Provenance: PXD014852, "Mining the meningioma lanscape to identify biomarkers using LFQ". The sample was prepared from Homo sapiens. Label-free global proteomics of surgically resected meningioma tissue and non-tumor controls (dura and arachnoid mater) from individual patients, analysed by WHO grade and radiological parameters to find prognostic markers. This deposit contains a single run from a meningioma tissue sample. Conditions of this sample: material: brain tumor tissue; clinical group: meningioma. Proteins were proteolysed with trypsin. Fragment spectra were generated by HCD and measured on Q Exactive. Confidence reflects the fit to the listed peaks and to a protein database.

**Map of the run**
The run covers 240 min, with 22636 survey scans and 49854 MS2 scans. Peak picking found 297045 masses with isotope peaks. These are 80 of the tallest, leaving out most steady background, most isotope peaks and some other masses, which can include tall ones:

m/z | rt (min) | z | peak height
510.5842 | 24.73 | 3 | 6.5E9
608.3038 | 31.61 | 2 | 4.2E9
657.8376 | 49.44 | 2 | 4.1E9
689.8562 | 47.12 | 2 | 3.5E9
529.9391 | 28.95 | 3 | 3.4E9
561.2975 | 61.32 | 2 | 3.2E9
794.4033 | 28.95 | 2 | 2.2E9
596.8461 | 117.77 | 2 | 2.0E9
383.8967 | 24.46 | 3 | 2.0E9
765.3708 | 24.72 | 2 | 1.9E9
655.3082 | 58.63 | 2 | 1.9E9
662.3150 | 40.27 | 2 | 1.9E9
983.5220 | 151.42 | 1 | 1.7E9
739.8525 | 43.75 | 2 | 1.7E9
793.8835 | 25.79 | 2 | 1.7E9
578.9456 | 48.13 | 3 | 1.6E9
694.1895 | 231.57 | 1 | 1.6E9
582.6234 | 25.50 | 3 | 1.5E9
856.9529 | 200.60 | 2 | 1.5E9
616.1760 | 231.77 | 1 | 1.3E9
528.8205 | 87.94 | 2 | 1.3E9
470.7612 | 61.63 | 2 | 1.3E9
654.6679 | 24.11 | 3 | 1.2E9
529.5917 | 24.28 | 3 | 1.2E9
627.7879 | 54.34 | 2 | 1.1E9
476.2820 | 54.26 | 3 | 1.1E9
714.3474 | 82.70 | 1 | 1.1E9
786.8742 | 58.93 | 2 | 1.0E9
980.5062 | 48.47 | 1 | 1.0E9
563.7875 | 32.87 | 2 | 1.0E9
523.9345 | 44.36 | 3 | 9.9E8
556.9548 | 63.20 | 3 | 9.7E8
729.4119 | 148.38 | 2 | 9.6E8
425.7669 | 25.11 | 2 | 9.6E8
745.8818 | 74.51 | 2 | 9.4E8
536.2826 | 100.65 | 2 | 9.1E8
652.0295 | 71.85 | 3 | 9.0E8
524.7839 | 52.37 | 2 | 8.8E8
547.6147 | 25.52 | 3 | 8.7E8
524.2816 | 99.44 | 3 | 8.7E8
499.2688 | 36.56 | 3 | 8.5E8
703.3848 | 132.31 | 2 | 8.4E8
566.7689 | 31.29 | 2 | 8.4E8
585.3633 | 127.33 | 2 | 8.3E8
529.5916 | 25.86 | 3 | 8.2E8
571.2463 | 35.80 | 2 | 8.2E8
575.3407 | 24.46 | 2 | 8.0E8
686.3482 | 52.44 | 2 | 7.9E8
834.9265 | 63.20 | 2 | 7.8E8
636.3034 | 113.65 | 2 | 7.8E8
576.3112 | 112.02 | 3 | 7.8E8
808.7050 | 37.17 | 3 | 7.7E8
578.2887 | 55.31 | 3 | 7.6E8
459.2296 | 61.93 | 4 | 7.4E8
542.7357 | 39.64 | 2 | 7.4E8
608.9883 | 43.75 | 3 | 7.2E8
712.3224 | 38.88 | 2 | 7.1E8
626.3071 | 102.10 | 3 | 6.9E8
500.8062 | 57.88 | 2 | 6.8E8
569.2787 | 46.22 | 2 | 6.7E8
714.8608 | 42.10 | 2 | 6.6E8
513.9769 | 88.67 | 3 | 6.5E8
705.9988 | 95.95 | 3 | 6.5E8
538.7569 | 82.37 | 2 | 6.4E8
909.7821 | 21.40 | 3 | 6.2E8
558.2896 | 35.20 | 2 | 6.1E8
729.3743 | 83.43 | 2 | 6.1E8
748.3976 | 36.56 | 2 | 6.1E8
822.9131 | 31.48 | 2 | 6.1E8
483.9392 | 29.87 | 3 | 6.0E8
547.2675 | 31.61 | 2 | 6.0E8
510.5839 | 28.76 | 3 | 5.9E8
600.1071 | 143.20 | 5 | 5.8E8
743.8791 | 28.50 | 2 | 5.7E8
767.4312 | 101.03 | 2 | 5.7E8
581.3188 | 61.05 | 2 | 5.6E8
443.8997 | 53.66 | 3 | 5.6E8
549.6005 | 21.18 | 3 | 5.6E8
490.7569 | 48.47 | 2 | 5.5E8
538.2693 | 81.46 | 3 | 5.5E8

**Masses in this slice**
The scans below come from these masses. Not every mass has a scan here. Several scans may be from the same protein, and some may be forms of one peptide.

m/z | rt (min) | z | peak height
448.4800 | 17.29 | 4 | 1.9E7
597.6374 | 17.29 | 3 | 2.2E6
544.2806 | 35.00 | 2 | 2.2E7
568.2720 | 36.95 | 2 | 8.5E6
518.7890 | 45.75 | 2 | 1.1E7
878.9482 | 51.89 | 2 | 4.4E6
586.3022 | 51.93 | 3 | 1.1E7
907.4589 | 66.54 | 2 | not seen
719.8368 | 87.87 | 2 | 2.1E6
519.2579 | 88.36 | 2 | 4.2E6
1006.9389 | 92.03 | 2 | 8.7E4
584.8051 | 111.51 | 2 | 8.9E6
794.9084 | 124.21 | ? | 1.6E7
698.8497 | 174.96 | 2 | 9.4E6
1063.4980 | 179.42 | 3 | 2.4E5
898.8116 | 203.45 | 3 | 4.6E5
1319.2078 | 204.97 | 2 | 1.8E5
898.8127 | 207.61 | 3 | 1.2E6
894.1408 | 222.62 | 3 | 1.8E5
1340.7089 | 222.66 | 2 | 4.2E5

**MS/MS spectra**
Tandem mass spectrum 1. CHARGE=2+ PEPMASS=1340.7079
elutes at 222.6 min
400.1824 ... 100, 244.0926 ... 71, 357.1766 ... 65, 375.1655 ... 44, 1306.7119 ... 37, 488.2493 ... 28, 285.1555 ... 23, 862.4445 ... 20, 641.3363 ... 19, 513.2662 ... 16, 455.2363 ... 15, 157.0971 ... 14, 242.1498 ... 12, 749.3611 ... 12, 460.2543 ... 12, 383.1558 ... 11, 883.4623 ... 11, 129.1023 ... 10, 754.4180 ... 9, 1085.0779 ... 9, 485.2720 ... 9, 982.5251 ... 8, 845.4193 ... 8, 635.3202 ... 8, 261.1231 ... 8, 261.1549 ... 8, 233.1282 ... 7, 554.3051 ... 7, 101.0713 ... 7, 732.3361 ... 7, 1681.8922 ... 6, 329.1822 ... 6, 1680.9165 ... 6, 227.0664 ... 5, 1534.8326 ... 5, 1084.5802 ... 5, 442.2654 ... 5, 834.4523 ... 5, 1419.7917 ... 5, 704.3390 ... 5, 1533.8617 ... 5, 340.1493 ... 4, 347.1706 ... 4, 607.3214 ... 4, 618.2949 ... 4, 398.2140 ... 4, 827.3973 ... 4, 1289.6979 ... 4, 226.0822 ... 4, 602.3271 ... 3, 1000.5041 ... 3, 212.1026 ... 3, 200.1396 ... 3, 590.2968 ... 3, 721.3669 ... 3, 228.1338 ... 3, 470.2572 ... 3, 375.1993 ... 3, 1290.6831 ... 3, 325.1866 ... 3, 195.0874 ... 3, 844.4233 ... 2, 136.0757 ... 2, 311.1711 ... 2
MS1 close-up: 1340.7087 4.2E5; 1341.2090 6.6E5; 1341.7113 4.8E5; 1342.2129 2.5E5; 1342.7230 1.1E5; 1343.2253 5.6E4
Candidate: [Carbamyl]-LQDIPYNIFNLPNIVELSVGHNK, probability 85%
Protein: Osteomodulin (OMD, Q99983)
Assignments:
101.07  immonium Q
129.10  a_1
136.08  immonium Y
157.10  b_1
195.09  internal-GH
200.14  internal-NI-CO
212.10  internal-PN
228.13  internal-NI
233.13  internal-PY-CO
244.09  internal-QD
261.12  internal-PY
261.15  y_2
285.16  b_2
325.19  internal-NLP
357.18  internal-QDI
375.17  internal-PYN
375.20  internal-NIF
383.16  b_3-NH3
398.21  y_3
400.18  b_3
455.24  y_4
485.27  a_4
488.25  internal-IPYN
513.27  b_4
554.31  y_5
635.32  internal-PYNIF
641.34  y_6
749.36  internal-PYNIFN
754.42  y_7
883.46  y_8
982.53  y_9
1000.50  b_8
1084.58  y_19^2
1085.08  y_19^2 M+1
1306.71  y_12
1419.79  y_13
1680.92  y_15

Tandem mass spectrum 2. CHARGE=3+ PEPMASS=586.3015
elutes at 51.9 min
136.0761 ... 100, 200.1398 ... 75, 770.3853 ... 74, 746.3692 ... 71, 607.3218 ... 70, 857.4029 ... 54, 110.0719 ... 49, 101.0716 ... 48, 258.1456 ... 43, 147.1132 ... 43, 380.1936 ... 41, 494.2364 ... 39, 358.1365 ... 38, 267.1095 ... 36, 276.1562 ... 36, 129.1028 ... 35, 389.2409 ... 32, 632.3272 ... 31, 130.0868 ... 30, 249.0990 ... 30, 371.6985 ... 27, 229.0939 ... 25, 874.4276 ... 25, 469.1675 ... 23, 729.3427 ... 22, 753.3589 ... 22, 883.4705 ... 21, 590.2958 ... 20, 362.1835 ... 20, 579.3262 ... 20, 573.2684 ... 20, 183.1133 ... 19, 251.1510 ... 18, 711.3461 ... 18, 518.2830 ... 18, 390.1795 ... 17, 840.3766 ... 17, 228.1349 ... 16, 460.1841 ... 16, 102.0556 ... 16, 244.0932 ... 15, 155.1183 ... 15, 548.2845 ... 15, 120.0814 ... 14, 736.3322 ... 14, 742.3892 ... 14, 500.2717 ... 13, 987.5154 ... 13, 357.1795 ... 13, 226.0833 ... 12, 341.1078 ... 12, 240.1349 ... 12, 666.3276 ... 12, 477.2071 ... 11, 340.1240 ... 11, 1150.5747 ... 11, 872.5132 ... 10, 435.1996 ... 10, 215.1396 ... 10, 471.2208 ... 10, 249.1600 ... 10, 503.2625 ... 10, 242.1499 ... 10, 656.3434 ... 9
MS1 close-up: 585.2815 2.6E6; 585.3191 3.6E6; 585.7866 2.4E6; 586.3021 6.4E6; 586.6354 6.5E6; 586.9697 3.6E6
Candidate: NLEHLYLQNNEIEK, probability 99%
Protein: Osteomodulin (OMD, Q99983)
Assignments:
101.07  immonium Q
102.06  immonium E
110.07  immonium H
129.10  y_1-H2O
130.09  y_1-NH3
136.08  immonium Y
147.11  y_1
200.14  a_2
226.08  internal-NE-H2O
228.13  b_2
229.09  internal-NN
242.15  internal-LQ
244.09  internal-NE
249.10  internal-EH-H2O
251.15  internal-HL
258.15  y_2-H2O
267.11  internal-EH
276.16  y_2
340.12  internal-NNE-H2O
357.18  b_3
358.14  internal-NNE
362.18  internal-LEH-H2O
380.19  internal-LEH
389.24  y_3
471.22  internal-NNEI
477.21  b_4-NH3
494.24  b_4
500.27  y_4-H2O
518.28  y_4
548.28  y_13^3
579.33  a_5
590.30  b_5-NH3
607.32  b_5
632.33  y_5
729.34  y_6-NH3
742.39  a_6
746.37  y_6
753.36  b_6-NH3
770.39  b_6
857.40  y_7-NH3
874.43  y_7
883.47  b_7
987.52  y_8
1150.57  y_9

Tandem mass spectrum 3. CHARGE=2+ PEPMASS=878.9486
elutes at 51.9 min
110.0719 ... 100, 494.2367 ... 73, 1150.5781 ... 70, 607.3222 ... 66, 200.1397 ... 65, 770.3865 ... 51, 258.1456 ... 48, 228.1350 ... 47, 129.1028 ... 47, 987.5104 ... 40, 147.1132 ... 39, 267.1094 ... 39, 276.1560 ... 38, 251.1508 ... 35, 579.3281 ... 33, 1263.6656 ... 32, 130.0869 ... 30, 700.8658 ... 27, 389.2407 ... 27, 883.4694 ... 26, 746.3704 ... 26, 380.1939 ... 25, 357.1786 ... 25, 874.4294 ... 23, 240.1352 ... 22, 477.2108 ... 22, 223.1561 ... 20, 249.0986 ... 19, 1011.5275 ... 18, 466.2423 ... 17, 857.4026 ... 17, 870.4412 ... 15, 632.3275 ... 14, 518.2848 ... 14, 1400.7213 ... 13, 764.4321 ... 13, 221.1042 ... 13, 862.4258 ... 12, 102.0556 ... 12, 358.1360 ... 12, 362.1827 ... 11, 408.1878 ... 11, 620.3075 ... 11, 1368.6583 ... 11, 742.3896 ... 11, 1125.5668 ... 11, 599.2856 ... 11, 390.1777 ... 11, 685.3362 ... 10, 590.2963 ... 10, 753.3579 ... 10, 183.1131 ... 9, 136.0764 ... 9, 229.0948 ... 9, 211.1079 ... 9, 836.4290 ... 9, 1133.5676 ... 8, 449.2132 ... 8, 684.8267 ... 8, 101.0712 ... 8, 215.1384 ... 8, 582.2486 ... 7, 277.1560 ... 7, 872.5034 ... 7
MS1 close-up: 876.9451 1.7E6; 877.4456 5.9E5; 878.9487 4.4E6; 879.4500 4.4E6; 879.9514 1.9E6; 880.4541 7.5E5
The same neutral mass as scan 2, at another charge and at about the same time. Shared peaks include that scan's y_2, y_3, y_4, y_5, y_6, y_7, y_8 and y_9.
Candidate: NLEHLYLQNNEIEK, probability 99%
Protein: Osteomodulin (OMD, Q99983)
Assignments:
101.07  immonium Q
102.06  immonium E
110.07  immonium H
129.10  y_1-H2O
130.09  y_1-NH3
136.08  immonium Y
147.11  y_1
200.14  a_2
211.11  b_2-NH3
223.16  internal-HL-CO
228.14  b_2
229.09  internal-NN
249.10  internal-EH-H2O
251.15  internal-HL
258.15  y_2-H2O
267.11  internal-EH
276.16  y_2
277.16  internal-LY
357.18  b_3
358.14  internal-NNE
362.18  internal-LEH-H2O
380.19  internal-LEH
389.24  y_3
466.24  a_4
477.21  b_4-NH3
494.24  b_4
518.28  y_4
579.33  a_5
590.30  b_5-NH3
607.32  b_5
620.31  b_10^2
632.33  y_5
684.83  b_11^2
700.87  y_11^2
742.39  a_6
746.37  y_6
753.36  b_6-NH3
770.39  b_6
857.40  y_7-NH3
870.44  parent-NH3^2
874.43  y_7
883.47  b_7
987.51  y_8
1011.53  b_8
1125.57  b_9
1150.58  y_9
1263.67  y_10
1368.66  b_11
1400.72  y_11

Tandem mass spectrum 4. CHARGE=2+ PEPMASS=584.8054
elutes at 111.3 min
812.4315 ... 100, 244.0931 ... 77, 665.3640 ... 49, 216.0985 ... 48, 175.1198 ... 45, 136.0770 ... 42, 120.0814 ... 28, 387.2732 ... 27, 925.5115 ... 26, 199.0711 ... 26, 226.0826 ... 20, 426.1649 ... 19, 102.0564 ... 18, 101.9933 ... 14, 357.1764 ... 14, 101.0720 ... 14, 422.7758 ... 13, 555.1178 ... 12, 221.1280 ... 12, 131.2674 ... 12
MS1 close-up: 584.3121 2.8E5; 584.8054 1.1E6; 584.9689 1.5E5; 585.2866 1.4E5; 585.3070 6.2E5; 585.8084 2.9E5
Candidate: NEIFYDLVR, probability 99%
Protein: Ras-related protein Rap-1b (RAP1B, P61224) (or a close relative)
Assignments:
102.06  immonium E
120.08  immonium F
136.08  immonium Y
175.12  y_1
216.10  a_2
226.08  b_2-H2O
244.09  b_2
357.18  b_3
387.27  y_3
426.16  internal-FYD
665.36  y_5
812.43  y_6
925.51  y_7

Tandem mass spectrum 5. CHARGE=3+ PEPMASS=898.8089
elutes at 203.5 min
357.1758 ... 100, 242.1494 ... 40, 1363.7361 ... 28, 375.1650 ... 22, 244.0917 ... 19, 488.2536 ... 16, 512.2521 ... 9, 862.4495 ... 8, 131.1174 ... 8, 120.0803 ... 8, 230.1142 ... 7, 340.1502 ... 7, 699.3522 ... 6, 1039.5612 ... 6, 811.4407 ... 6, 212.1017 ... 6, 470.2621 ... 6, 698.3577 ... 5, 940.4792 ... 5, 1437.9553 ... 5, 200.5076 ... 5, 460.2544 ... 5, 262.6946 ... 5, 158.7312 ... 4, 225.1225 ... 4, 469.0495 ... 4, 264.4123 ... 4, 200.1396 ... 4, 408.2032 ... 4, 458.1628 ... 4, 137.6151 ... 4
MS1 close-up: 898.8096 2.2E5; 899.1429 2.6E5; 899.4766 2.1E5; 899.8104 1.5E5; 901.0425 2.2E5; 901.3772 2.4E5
Candidate: LQDIPYNIFNLPNIVELSVGH[Carbamidomethyl]NK, probability 35%
Protein: Osteomodulin (OMD, Q99983), if the peptide is right
Assignments:
120.08  immonium F
212.10  internal-PN
225.12  b_2-NH3
242.15  b_2
244.09  internal-QD
340.15  b_3-NH3
357.18  b_3
375.17  internal-PYN
470.26  b_4
512.25  y_4
698.36  y_6
811.44  y_7
940.48  y_8
1039.56  y_9
1363.74  y_12

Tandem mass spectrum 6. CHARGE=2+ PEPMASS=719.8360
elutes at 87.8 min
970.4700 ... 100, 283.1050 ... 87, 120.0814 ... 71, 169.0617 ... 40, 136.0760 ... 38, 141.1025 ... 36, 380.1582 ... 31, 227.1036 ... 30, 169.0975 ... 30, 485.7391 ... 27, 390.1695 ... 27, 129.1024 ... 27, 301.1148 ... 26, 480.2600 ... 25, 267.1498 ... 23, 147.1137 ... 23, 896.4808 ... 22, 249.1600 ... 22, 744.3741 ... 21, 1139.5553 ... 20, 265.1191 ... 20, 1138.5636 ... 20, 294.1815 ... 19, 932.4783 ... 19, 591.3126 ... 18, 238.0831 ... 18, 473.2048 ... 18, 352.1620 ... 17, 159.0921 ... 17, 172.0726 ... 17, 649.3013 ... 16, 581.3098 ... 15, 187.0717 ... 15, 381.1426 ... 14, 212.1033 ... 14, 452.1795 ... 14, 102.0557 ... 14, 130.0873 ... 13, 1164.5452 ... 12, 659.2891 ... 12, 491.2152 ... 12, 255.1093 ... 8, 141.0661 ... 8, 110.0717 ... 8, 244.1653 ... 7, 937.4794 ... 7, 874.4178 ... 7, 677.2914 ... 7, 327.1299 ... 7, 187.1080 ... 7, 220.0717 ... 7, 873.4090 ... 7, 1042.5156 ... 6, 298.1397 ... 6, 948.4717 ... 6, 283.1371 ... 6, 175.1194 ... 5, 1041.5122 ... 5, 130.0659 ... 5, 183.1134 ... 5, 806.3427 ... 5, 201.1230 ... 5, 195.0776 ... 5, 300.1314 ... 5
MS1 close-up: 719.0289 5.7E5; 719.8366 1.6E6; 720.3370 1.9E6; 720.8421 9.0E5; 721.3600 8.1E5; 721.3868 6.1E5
Candidate: EGNPAPEYTWFK, probability 99%
Protein: Junctional adhesion molecule B (JAM2, P57087)
Assignments:
102.06  a_1
120.08  immonium F
129.10  y_1-H2O
130.09  y_1-NH3
136.08  immonium Y
141.10  internal-PA-CO
147.11  y_1
159.09  immonium W
169.06  b_2-H2O
169.10  internal-PA
172.07  internal-GN
187.07  b_2
212.10  internal-NP
227.10  internal-PE
265.12  internal-YT
283.11  b_3-H2O
294.18  y_2
298.14  internal-APE
301.11  b_3
380.16  b_4-H2O
381.14  b_4-NH3
390.17  internal-PEY
452.18  b_5-NH3
480.26  y_3
485.74  y_7^2
491.22  internal-PEYT
581.31  y_4
677.29  b_7-H2O
744.37  y_5
873.41  y_6
874.42  y_6 M+1
970.47  y_7
1041.51  y_8
1042.52  y_8 M+1
1138.56  y_9

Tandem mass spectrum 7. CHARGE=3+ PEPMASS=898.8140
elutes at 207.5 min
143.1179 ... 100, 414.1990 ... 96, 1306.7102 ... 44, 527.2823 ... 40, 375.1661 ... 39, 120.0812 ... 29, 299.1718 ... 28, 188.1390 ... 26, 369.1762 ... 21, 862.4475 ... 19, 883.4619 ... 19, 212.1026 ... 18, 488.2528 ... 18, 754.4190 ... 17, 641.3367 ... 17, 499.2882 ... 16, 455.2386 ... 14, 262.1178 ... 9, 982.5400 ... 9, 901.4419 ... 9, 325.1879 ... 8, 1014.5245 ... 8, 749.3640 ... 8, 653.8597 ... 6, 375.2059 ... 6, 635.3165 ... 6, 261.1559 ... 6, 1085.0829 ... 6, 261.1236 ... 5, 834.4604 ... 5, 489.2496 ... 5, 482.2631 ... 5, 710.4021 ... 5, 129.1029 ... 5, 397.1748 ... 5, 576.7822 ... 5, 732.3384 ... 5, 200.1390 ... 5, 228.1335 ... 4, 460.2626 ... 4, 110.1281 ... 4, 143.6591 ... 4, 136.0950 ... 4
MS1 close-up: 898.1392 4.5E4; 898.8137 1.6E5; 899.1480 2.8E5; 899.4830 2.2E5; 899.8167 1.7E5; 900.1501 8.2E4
Compared with scan 1, this peptide measures about 14.02 Da heavier. Shared peaks include scan 1's y_2, y_4, y_6, y_7, y_8, y_9 and y_12. Moved by the same mass: that scan's b_2 to 299.17, b_3 to 414.20, b_4 to 527.28, b_8 to 1014.52.
Candidate: [Carbamidomethyl]-LQDIPYNIFNLPNIVELSVGHNK, probability 75%
Protein: Osteomodulin (OMD, Q99983), if the peptide is right
Assignments:
120.08  immonium F
129.10  y_1-H2O
143.12  a_1
200.14  internal-NI-CO
212.10  internal-PN
228.13  internal-NI
261.12  internal-PY
261.16  y_2
262.12  internal-FN
299.17  b_2
325.19  internal-NLP
375.17  internal-PYN
375.21  internal-NIF
397.17  b_3-NH3
414.20  b_3
455.24  y_4
488.25  internal-IPYN
489.25  internal-NIFN
499.29  a_4
527.28  b_4
635.32  internal-PYNIF
641.34  y_6
653.86  y_12^2
710.40  y_13^2
749.36  internal-PYNIFN
754.42  y_7
883.46  y_8
901.44  b_7
982.54  y_9
1014.52  b_8
1306.71  y_12

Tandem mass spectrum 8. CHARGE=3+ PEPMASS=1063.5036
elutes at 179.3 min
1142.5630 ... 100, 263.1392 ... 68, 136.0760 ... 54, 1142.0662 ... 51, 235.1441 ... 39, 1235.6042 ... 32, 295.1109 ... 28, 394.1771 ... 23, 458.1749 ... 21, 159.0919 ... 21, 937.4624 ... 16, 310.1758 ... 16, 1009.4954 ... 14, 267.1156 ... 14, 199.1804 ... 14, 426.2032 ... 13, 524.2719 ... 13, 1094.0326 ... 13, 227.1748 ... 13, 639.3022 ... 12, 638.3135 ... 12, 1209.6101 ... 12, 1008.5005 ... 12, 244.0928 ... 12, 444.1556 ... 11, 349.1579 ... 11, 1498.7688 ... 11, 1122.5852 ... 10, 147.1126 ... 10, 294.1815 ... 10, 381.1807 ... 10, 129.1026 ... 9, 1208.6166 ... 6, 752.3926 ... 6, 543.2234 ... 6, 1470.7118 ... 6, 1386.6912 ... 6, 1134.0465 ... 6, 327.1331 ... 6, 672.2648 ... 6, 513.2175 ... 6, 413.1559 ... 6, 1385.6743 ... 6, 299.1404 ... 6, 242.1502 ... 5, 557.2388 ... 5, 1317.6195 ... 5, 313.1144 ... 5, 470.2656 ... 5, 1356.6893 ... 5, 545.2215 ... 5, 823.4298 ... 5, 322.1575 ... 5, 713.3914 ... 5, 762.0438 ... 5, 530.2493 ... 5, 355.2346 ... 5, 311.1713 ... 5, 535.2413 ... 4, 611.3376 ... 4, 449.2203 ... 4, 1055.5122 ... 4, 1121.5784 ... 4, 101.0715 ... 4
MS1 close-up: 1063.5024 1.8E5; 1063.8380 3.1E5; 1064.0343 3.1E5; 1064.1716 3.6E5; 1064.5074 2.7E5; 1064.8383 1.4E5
Candidate: VYMYYWPGC[Carbamidomethyl]EVEILGVRPTYC[Carbamidomethyl]LEYK, probability 90%
Protein: Glycerophosphocholine cholinephosphodiesterase ENPP6 (ENPP6, Q6UWR7)
Assignments:
129.10  y_1-H2O
136.08  immonium Y
147.11  y_1
159.09  immonium W
235.14  a_2
263.14  b_2
310.18  y_2
394.18  b_3
444.16  internal-PGC[Carbamidomethyl]E
458.17  internal-YMY
543.22  internal-PGC[Carbamidomethyl]EV
557.24  b_4
672.26  internal-PGC[Carbamidomethyl]EVE
1142.07  y_19^2
1142.56  y_19^2 M+1
1385.67  y_11
1498.77  y_12

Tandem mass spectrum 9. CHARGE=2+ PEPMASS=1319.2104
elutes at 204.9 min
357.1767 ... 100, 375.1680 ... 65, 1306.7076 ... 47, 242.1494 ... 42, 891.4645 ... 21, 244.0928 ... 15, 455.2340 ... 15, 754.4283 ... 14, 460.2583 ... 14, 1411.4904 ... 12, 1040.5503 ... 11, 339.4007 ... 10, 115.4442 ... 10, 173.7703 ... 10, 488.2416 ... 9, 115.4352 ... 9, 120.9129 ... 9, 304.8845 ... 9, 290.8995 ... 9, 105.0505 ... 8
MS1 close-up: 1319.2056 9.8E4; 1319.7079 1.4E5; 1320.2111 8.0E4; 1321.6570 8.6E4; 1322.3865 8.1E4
Candidate: LQDIPYNIFNLPNIVELSVGHNK, probability 60%
Protein: Osteomodulin (OMD, Q99983), if the peptide is right
Assignments:
242.15  b_2
244.09  internal-QD
357.18  b_3
375.17  internal-PYN
455.23  y_4
1306.71  y_12

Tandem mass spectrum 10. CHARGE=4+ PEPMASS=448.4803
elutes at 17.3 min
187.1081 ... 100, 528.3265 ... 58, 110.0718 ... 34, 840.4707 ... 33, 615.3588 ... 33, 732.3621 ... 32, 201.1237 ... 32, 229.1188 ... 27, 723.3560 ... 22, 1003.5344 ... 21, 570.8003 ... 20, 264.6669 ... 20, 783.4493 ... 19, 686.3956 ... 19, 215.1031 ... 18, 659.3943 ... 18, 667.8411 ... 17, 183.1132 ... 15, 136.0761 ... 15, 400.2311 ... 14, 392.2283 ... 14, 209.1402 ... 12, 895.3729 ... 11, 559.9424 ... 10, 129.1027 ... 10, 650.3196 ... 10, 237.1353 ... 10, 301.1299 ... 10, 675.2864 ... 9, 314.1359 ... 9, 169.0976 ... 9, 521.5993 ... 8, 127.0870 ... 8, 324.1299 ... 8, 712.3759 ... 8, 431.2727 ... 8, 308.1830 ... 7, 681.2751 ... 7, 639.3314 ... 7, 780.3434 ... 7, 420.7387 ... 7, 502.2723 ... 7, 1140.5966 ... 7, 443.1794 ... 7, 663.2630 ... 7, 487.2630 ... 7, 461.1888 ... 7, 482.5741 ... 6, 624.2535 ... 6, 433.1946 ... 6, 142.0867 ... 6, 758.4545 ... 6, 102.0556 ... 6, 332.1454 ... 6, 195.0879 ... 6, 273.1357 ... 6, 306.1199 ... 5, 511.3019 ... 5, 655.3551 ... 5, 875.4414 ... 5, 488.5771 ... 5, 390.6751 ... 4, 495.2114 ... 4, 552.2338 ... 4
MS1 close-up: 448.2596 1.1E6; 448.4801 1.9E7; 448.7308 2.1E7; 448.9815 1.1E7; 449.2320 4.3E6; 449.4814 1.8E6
Candidate: IDVEGHHYGPASPQRK, probability 99%
Protein: Glycerophosphocholine cholinephosphodiesterase ENPP6 (ENPP6, Q6UWR7)
Assignments:
102.06  immonium E
110.07  immonium H
129.10  y_1-H2O
136.08  immonium Y
169.10  internal-PA
187.11  internal-DV-CO
195.09  internal-GH
201.12  a_2
215.10  internal-DV
229.12  b_2
264.67  y_4^2
273.14  internal-HY-CO
301.13  internal-HY
306.12  internal-EGH-H2O
308.18  y_5^2
324.13  internal-EGH
332.15  internal-GHH
392.23  y_7^2
420.74  y_8^2
431.27  y_3
461.19  internal-EGHH
488.58  y_13^3
495.21  internal-GHHY
502.27  y_9^2
511.30  y_4-NH3
521.60  y_14^3
528.33  y_4
559.94  y_15^3
570.80  y_10^2
615.36  y_5
639.33  y_11^2
667.84  y_12^2
686.40  y_6
723.36  y_13-H2O^2
732.36  y_13^2
783.45  y_7
840.47  y_8
1003.53  y_9
1140.60  y_10

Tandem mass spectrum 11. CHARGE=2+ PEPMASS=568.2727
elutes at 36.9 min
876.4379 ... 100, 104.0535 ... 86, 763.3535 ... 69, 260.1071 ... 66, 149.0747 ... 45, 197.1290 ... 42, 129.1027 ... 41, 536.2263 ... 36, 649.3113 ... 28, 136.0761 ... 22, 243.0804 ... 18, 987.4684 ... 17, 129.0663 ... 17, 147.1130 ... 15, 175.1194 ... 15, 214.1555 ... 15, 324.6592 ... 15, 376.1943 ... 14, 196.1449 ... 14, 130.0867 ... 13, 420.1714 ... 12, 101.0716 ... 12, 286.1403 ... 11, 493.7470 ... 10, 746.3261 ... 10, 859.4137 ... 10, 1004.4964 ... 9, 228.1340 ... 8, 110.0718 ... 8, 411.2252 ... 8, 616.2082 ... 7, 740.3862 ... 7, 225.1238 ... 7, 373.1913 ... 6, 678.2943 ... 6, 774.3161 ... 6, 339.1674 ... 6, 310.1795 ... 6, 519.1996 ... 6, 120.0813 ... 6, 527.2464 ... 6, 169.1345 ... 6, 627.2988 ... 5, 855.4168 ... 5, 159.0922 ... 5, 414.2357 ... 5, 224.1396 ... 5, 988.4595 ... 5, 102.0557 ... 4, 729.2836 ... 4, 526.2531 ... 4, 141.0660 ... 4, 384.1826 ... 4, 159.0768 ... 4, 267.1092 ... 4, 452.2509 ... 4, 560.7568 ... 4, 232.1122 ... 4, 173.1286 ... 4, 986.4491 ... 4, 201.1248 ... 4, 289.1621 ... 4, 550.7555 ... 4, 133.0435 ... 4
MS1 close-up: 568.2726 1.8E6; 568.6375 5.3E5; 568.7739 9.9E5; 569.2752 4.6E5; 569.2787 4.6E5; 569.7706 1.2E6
Candidate: MQLNLC[Carbamidomethyl]SNR, probability 99%
Protein: Osteomodulin (OMD, Q99983)
Assignments:
101.07  immonium Q
104.05  immonium M
133.04  immonium C(cam)
175.12  y_1
228.13  internal-LN
232.11  a_2
243.08  b_2-NH3
260.11  b_2
289.16  y_2
373.19  b_3
376.19  y_3
493.75  y_8-H2O^2
519.20  y_4-NH3
536.23  y_4
649.31  y_5
746.33  y_6-NH3
763.35  y_6
859.41  y_7-NH3
876.44  y_7
987.47  y_8-NH3
1004.50  y_8

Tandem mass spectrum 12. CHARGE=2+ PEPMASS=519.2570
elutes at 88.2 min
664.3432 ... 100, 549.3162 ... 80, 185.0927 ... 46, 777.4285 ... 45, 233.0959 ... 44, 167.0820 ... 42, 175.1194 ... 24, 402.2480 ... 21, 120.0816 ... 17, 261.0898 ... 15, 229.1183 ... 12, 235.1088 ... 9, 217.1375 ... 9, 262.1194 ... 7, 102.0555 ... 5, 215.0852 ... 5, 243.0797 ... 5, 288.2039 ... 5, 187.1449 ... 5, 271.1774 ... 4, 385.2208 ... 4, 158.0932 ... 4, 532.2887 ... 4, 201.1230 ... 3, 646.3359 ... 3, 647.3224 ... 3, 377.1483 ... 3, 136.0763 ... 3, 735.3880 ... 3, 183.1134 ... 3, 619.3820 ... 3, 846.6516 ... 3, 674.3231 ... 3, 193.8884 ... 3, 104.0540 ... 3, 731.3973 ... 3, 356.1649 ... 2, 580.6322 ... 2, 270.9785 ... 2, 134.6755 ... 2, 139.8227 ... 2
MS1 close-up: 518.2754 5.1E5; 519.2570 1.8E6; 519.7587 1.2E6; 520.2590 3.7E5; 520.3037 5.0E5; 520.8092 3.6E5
Candidate: EMIDFNIR, probability 99%
Protein: Junctional adhesion molecule B (JAM2, P57087)
Assignments:
102.06  a_1
104.05  immonium M
120.08  immonium F
158.09  y_1-NH3
175.12  y_1
201.12  internal-ID-CO
229.12  internal-ID
233.10  a_2
243.08  b_2-H2O
261.09  b_2
262.12  internal-FN
271.18  y_2-NH3
288.20  y_2
356.16  b_3-H2O
377.15  internal-DFN
385.22  y_3-NH3
402.25  y_3
532.29  y_4-NH3
549.32  y_4
646.34  y_5-H2O
647.32  y_5-NH3
664.34  y_5
777.43  y_6

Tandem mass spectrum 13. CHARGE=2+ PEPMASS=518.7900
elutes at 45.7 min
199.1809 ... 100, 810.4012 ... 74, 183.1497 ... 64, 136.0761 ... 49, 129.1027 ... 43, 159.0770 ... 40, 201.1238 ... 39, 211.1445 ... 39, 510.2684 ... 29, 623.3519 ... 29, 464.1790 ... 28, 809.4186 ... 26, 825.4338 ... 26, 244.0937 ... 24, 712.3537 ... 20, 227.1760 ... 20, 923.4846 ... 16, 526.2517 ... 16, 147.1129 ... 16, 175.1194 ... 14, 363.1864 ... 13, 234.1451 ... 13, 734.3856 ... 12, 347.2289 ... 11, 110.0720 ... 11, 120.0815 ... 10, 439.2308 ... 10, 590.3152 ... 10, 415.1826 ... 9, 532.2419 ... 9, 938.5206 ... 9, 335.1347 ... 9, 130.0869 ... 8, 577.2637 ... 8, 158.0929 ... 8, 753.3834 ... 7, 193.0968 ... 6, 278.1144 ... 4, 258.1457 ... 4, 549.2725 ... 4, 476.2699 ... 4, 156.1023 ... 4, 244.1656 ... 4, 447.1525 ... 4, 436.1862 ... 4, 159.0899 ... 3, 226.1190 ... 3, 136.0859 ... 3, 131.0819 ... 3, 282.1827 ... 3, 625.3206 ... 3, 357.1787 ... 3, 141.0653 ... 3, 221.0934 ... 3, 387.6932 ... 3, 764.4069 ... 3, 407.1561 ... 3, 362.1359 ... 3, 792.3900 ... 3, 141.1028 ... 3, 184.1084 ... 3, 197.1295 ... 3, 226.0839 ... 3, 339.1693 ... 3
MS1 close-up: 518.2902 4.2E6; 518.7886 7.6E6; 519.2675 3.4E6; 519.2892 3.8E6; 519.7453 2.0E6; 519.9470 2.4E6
Candidate: LLGYNEISK, probability 99%
Protein: Osteomodulin (OMD, Q99983)
Assignments:
129.10  y_1-H2O
130.09  y_1-NH3
136.08  immonium Y
147.11  y_1
199.18  a_2
227.18  b_2
234.15  y_2
335.13  internal-GYN
339.17  internal-NEI-H2O
347.23  y_3
357.18  internal-NEI
407.16  internal-YNE
464.18  internal-GYNE
476.27  y_4
590.32  y_5
753.38  y_6
792.39  y_7-H2O
810.40  y_7
923.48  y_8

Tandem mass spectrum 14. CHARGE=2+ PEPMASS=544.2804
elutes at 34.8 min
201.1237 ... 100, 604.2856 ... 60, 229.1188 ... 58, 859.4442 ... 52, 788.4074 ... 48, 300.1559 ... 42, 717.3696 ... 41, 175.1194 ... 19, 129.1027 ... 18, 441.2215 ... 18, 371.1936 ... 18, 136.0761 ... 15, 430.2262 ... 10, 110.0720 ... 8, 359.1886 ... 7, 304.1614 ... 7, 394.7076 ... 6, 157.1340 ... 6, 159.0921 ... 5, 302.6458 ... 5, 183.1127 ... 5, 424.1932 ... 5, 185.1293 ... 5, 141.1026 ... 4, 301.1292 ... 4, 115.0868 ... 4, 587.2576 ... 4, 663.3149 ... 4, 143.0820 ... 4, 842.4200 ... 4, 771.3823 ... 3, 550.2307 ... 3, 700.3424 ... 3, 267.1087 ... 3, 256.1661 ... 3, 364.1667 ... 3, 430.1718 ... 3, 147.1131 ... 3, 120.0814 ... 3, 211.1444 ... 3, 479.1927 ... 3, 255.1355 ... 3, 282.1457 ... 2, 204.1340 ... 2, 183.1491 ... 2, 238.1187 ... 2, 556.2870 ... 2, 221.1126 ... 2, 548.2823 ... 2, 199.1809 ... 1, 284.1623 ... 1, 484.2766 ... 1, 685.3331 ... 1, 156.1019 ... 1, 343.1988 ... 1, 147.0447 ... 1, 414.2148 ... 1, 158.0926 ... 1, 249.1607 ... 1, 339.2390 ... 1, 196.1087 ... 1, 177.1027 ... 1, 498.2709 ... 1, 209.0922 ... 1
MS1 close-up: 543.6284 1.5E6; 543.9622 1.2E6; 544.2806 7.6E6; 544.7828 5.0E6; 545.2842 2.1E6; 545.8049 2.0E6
Candidate: DLAAIYHER, probability 99%
Protein: Glycerophosphocholine cholinephosphodiesterase ENPP6 (ENPP6, Q6UWR7)
Assignments:
110.07  immonium H
115.09  internal-AA-CO
136.08  immonium Y
143.08  internal-AA
157.13  internal-LA-CO
158.09  y_1-NH3
175.12  y_1
185.13  internal-LA
201.12  a_2
229.12  b_2
256.17  internal-LAA
267.11  internal-HE
282.15  b_3-H2O
300.16  b_3
301.13  internal-YH
302.65  y_4^2
304.16  y_2
343.20  a_4
359.19  y_5^2
371.19  b_4
394.71  y_6^2
414.21  internal-IYH
424.19  y_3-NH3
430.17  internal-YHE
430.23  y_7^2
441.22  y_3
484.28  b_5
587.26  y_4-NH3
604.29  y_4
700.34  y_5-NH3
717.37  y_5
771.38  y_6-NH3
788.41  y_6
842.42  y_7-NH3
859.44  y_7

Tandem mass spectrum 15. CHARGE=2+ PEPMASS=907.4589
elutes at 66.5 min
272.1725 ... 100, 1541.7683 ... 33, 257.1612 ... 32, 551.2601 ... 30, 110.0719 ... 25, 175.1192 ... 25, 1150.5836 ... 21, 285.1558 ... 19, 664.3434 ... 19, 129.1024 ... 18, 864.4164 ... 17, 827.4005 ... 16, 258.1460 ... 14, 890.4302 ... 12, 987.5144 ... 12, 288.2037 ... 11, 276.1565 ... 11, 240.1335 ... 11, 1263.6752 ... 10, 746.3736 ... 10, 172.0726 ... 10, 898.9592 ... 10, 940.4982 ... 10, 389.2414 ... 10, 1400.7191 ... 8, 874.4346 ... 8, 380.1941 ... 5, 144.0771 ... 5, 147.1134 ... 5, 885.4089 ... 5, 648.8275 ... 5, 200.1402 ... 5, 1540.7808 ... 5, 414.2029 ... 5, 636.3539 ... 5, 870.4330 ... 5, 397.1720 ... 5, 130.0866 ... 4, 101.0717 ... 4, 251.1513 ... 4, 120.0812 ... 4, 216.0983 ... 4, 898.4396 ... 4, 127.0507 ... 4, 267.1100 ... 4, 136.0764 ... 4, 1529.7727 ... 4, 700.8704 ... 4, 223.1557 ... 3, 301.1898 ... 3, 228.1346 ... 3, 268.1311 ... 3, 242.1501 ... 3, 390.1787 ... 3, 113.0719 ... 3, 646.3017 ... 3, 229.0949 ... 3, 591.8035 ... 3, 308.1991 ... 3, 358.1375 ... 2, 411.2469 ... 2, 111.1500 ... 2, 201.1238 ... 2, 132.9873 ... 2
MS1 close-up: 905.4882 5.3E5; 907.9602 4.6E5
Against scan 2, this peptide measures about 57.02 Da heavier. Recurring here: that scan's y_1, y_2, y_3, y_6, y_7, y_8 and y_9. Shifted by that mass: that scan's b_2 to 285.16, b_3 to 414.20, b_4 to 551.26, b_5 to 664.34, b_6 to 827.40.
Candidate: [Carbamidomethyl]-NLEHLYLQNNEIEK, probability 85%
Protein: Osteomodulin (OMD, Q99983)
Assignments:
101.07  immonium Q
110.07  immonium H
129.10  y_1-H2O
130.09  y_1-NH3
136.08  immonium Y
144.08  a_1
147.11  y_1
172.07  b_1
223.16  internal-HL-CO
229.09  internal-NN
242.15  internal-LQ
251.15  internal-HL
257.16  a_2
258.15  y_2-H2O
267.11  internal-EH
268.13  b_2-NH3
276.16  y_2
285.16  b_2
358.14  internal-NNE
380.19  internal-LEH
389.24  y_3
397.17  b_3-NH3
414.20  b_3
551.26  b_4
591.80  b_9^2
636.35  a_5
648.83  b_10^2
664.34  b_5
700.87  y_11^2
746.37  y_6
827.40  b_6
874.43  y_7
898.96  parent-NH3^2
940.50  b_7
987.51  y_8
1150.58  y_9
1263.68  y_10
1400.72  y_11
1529.77  y_12

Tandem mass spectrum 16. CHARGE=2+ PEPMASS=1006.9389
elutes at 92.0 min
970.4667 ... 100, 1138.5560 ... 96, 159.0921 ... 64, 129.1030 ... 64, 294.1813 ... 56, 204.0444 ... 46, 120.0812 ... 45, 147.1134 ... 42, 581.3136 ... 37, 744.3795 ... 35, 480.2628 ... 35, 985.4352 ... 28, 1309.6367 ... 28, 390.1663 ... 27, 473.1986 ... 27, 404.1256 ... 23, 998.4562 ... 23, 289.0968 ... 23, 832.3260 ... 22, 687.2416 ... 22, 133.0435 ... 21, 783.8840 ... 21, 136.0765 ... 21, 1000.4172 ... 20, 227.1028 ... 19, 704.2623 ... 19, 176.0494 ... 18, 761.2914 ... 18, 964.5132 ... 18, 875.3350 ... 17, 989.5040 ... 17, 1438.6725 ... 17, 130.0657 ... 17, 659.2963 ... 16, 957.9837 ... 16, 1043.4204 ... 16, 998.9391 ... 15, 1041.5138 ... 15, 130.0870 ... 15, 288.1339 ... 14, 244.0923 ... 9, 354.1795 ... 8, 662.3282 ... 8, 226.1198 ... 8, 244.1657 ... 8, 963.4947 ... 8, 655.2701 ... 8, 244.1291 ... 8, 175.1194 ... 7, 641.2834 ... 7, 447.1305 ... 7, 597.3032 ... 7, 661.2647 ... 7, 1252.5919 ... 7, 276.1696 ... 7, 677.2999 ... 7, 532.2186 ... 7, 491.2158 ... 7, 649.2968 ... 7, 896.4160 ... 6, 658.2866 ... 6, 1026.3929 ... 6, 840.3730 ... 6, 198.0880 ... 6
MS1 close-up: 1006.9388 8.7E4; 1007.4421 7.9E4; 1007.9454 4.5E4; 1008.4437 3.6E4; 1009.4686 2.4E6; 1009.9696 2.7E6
Compared with scan 6, this peptide measures about 574.21 Da heavier. Recurring here: scan 6's y_1, y_2, y_3, y_4, y_5, y_7, y_8 and y_9. Shifted by that mass: scan 6's b_2 to 761.29 (b_6 here), b_3 to 875.34 (b_7 here).
Candidate: [Carbamyl]-C[Carbamidomethyl]QDKEGNPAPEYTWFK, probability 65%
Protein: Junctional adhesion molecule B (JAM2, P57087), if the peptide is right
Assignments:
120.08  immonium F
129.10  y_1-H2O
130.09  y_1-NH3
133.04  immonium C(cam)
136.08  immonium Y
147.11  y_1
159.09  immonium W
176.05  a_1
204.04  b_1
227.10  internal-PE
244.09  internal-QD
244.13  internal-DK
276.17  y_2-H2O
288.13  internal-TW
294.18  y_2
390.17  internal-PEY
447.13  b_3
480.26  y_3
491.22  internal-PEYT
581.31  y_4
677.30  internal-PEYTW
687.24  b_5-NH3
704.26  b_5
744.38  y_5
761.29  b_6
783.88  y_13^2
875.34  b_7
896.42  y_15-H2O^2
970.47  y_7
1026.39  b_9-NH3
1041.51  y_8
1043.42  b_9
1138.56  y_9
1252.59  y_10
1309.64  y_11
1438.67  y_12

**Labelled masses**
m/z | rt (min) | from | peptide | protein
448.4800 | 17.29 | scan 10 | IDVEGHHYGPASPQRK | ENPP6
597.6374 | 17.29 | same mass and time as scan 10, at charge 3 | IDVEGHHYGPASPQRK | ENPP6
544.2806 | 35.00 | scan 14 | DLAAIYHER | ENPP6
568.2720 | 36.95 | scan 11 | MQLNLC[Carbamidomethyl]SNR | OMD
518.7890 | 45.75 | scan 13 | LLGYNEISK | OMD
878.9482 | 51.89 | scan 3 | NLEHLYLQNNEIEK | OMD
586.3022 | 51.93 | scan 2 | NLEHLYLQNNEIEK | OMD
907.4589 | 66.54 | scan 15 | [Carbamidomethyl]-NLEHLYLQNNEIEK | OMD
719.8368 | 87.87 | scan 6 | EGNPAPEYTWFK | JAM2
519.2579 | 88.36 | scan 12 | EMIDFNIR | JAM2
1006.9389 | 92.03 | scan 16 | [Carbamyl]-C[Carbamidomethyl]QDKEGNPAPEYTWFK (uncertain) | JAM2, if the peptide is right
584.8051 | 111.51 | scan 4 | NEIFYDLVR | RAP1B (or a close relative)
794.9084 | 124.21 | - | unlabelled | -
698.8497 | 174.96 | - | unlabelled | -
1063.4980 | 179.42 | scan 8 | VYMYYWPGC[Carbamidomethyl]EVEILGVRPTYC[Carbamidomethyl]LEYK | ENPP6
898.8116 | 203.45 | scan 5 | LQDIPYNIFNLPNIVELSVGH[Carbamidomethyl]NK (only a guess) | OMD, if the peptide is right
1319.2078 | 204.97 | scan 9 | LQDIPYNIFNLPNIVELSVGHNK (uncertain) | OMD, if the peptide is right
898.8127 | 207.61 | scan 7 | [Carbamidomethyl]-LQDIPYNIFNLPNIVELSVGHNK (uncertain) | OMD, if the peptide is right
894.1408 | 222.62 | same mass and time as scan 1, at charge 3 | [Carbamyl]-LQDIPYNIFNLPNIVELSVGHNK | OMD
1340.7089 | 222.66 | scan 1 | [Carbamyl]-LQDIPYNIFNLPNIVELSVGHNK | OMD

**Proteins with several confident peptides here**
- Scans 1, 2, 3, 11, 13 and 15: 4 peptides of Osteomodulin (OMD, Q99983). These scans cover residues 168-176, 215-223, 269-291 and 301-314 of its 421 residues. Scans 5, 7 and 9 may belong here too.
- Scans 6 and 12: 2 peptides of Junctional adhesion molecule B (JAM2, P57087). These scans cover residues 88-95 and 159-170 of its 298 residues. Scan 16 may belong here too.
- Scans 8, 10 and 14: 3 peptides of Glycerophosphocholine cholinephosphodiesterase ENPP6 (ENPP6, Q6UWR7). These scans cover residues 134-158 and 183-207 of its 440 residues.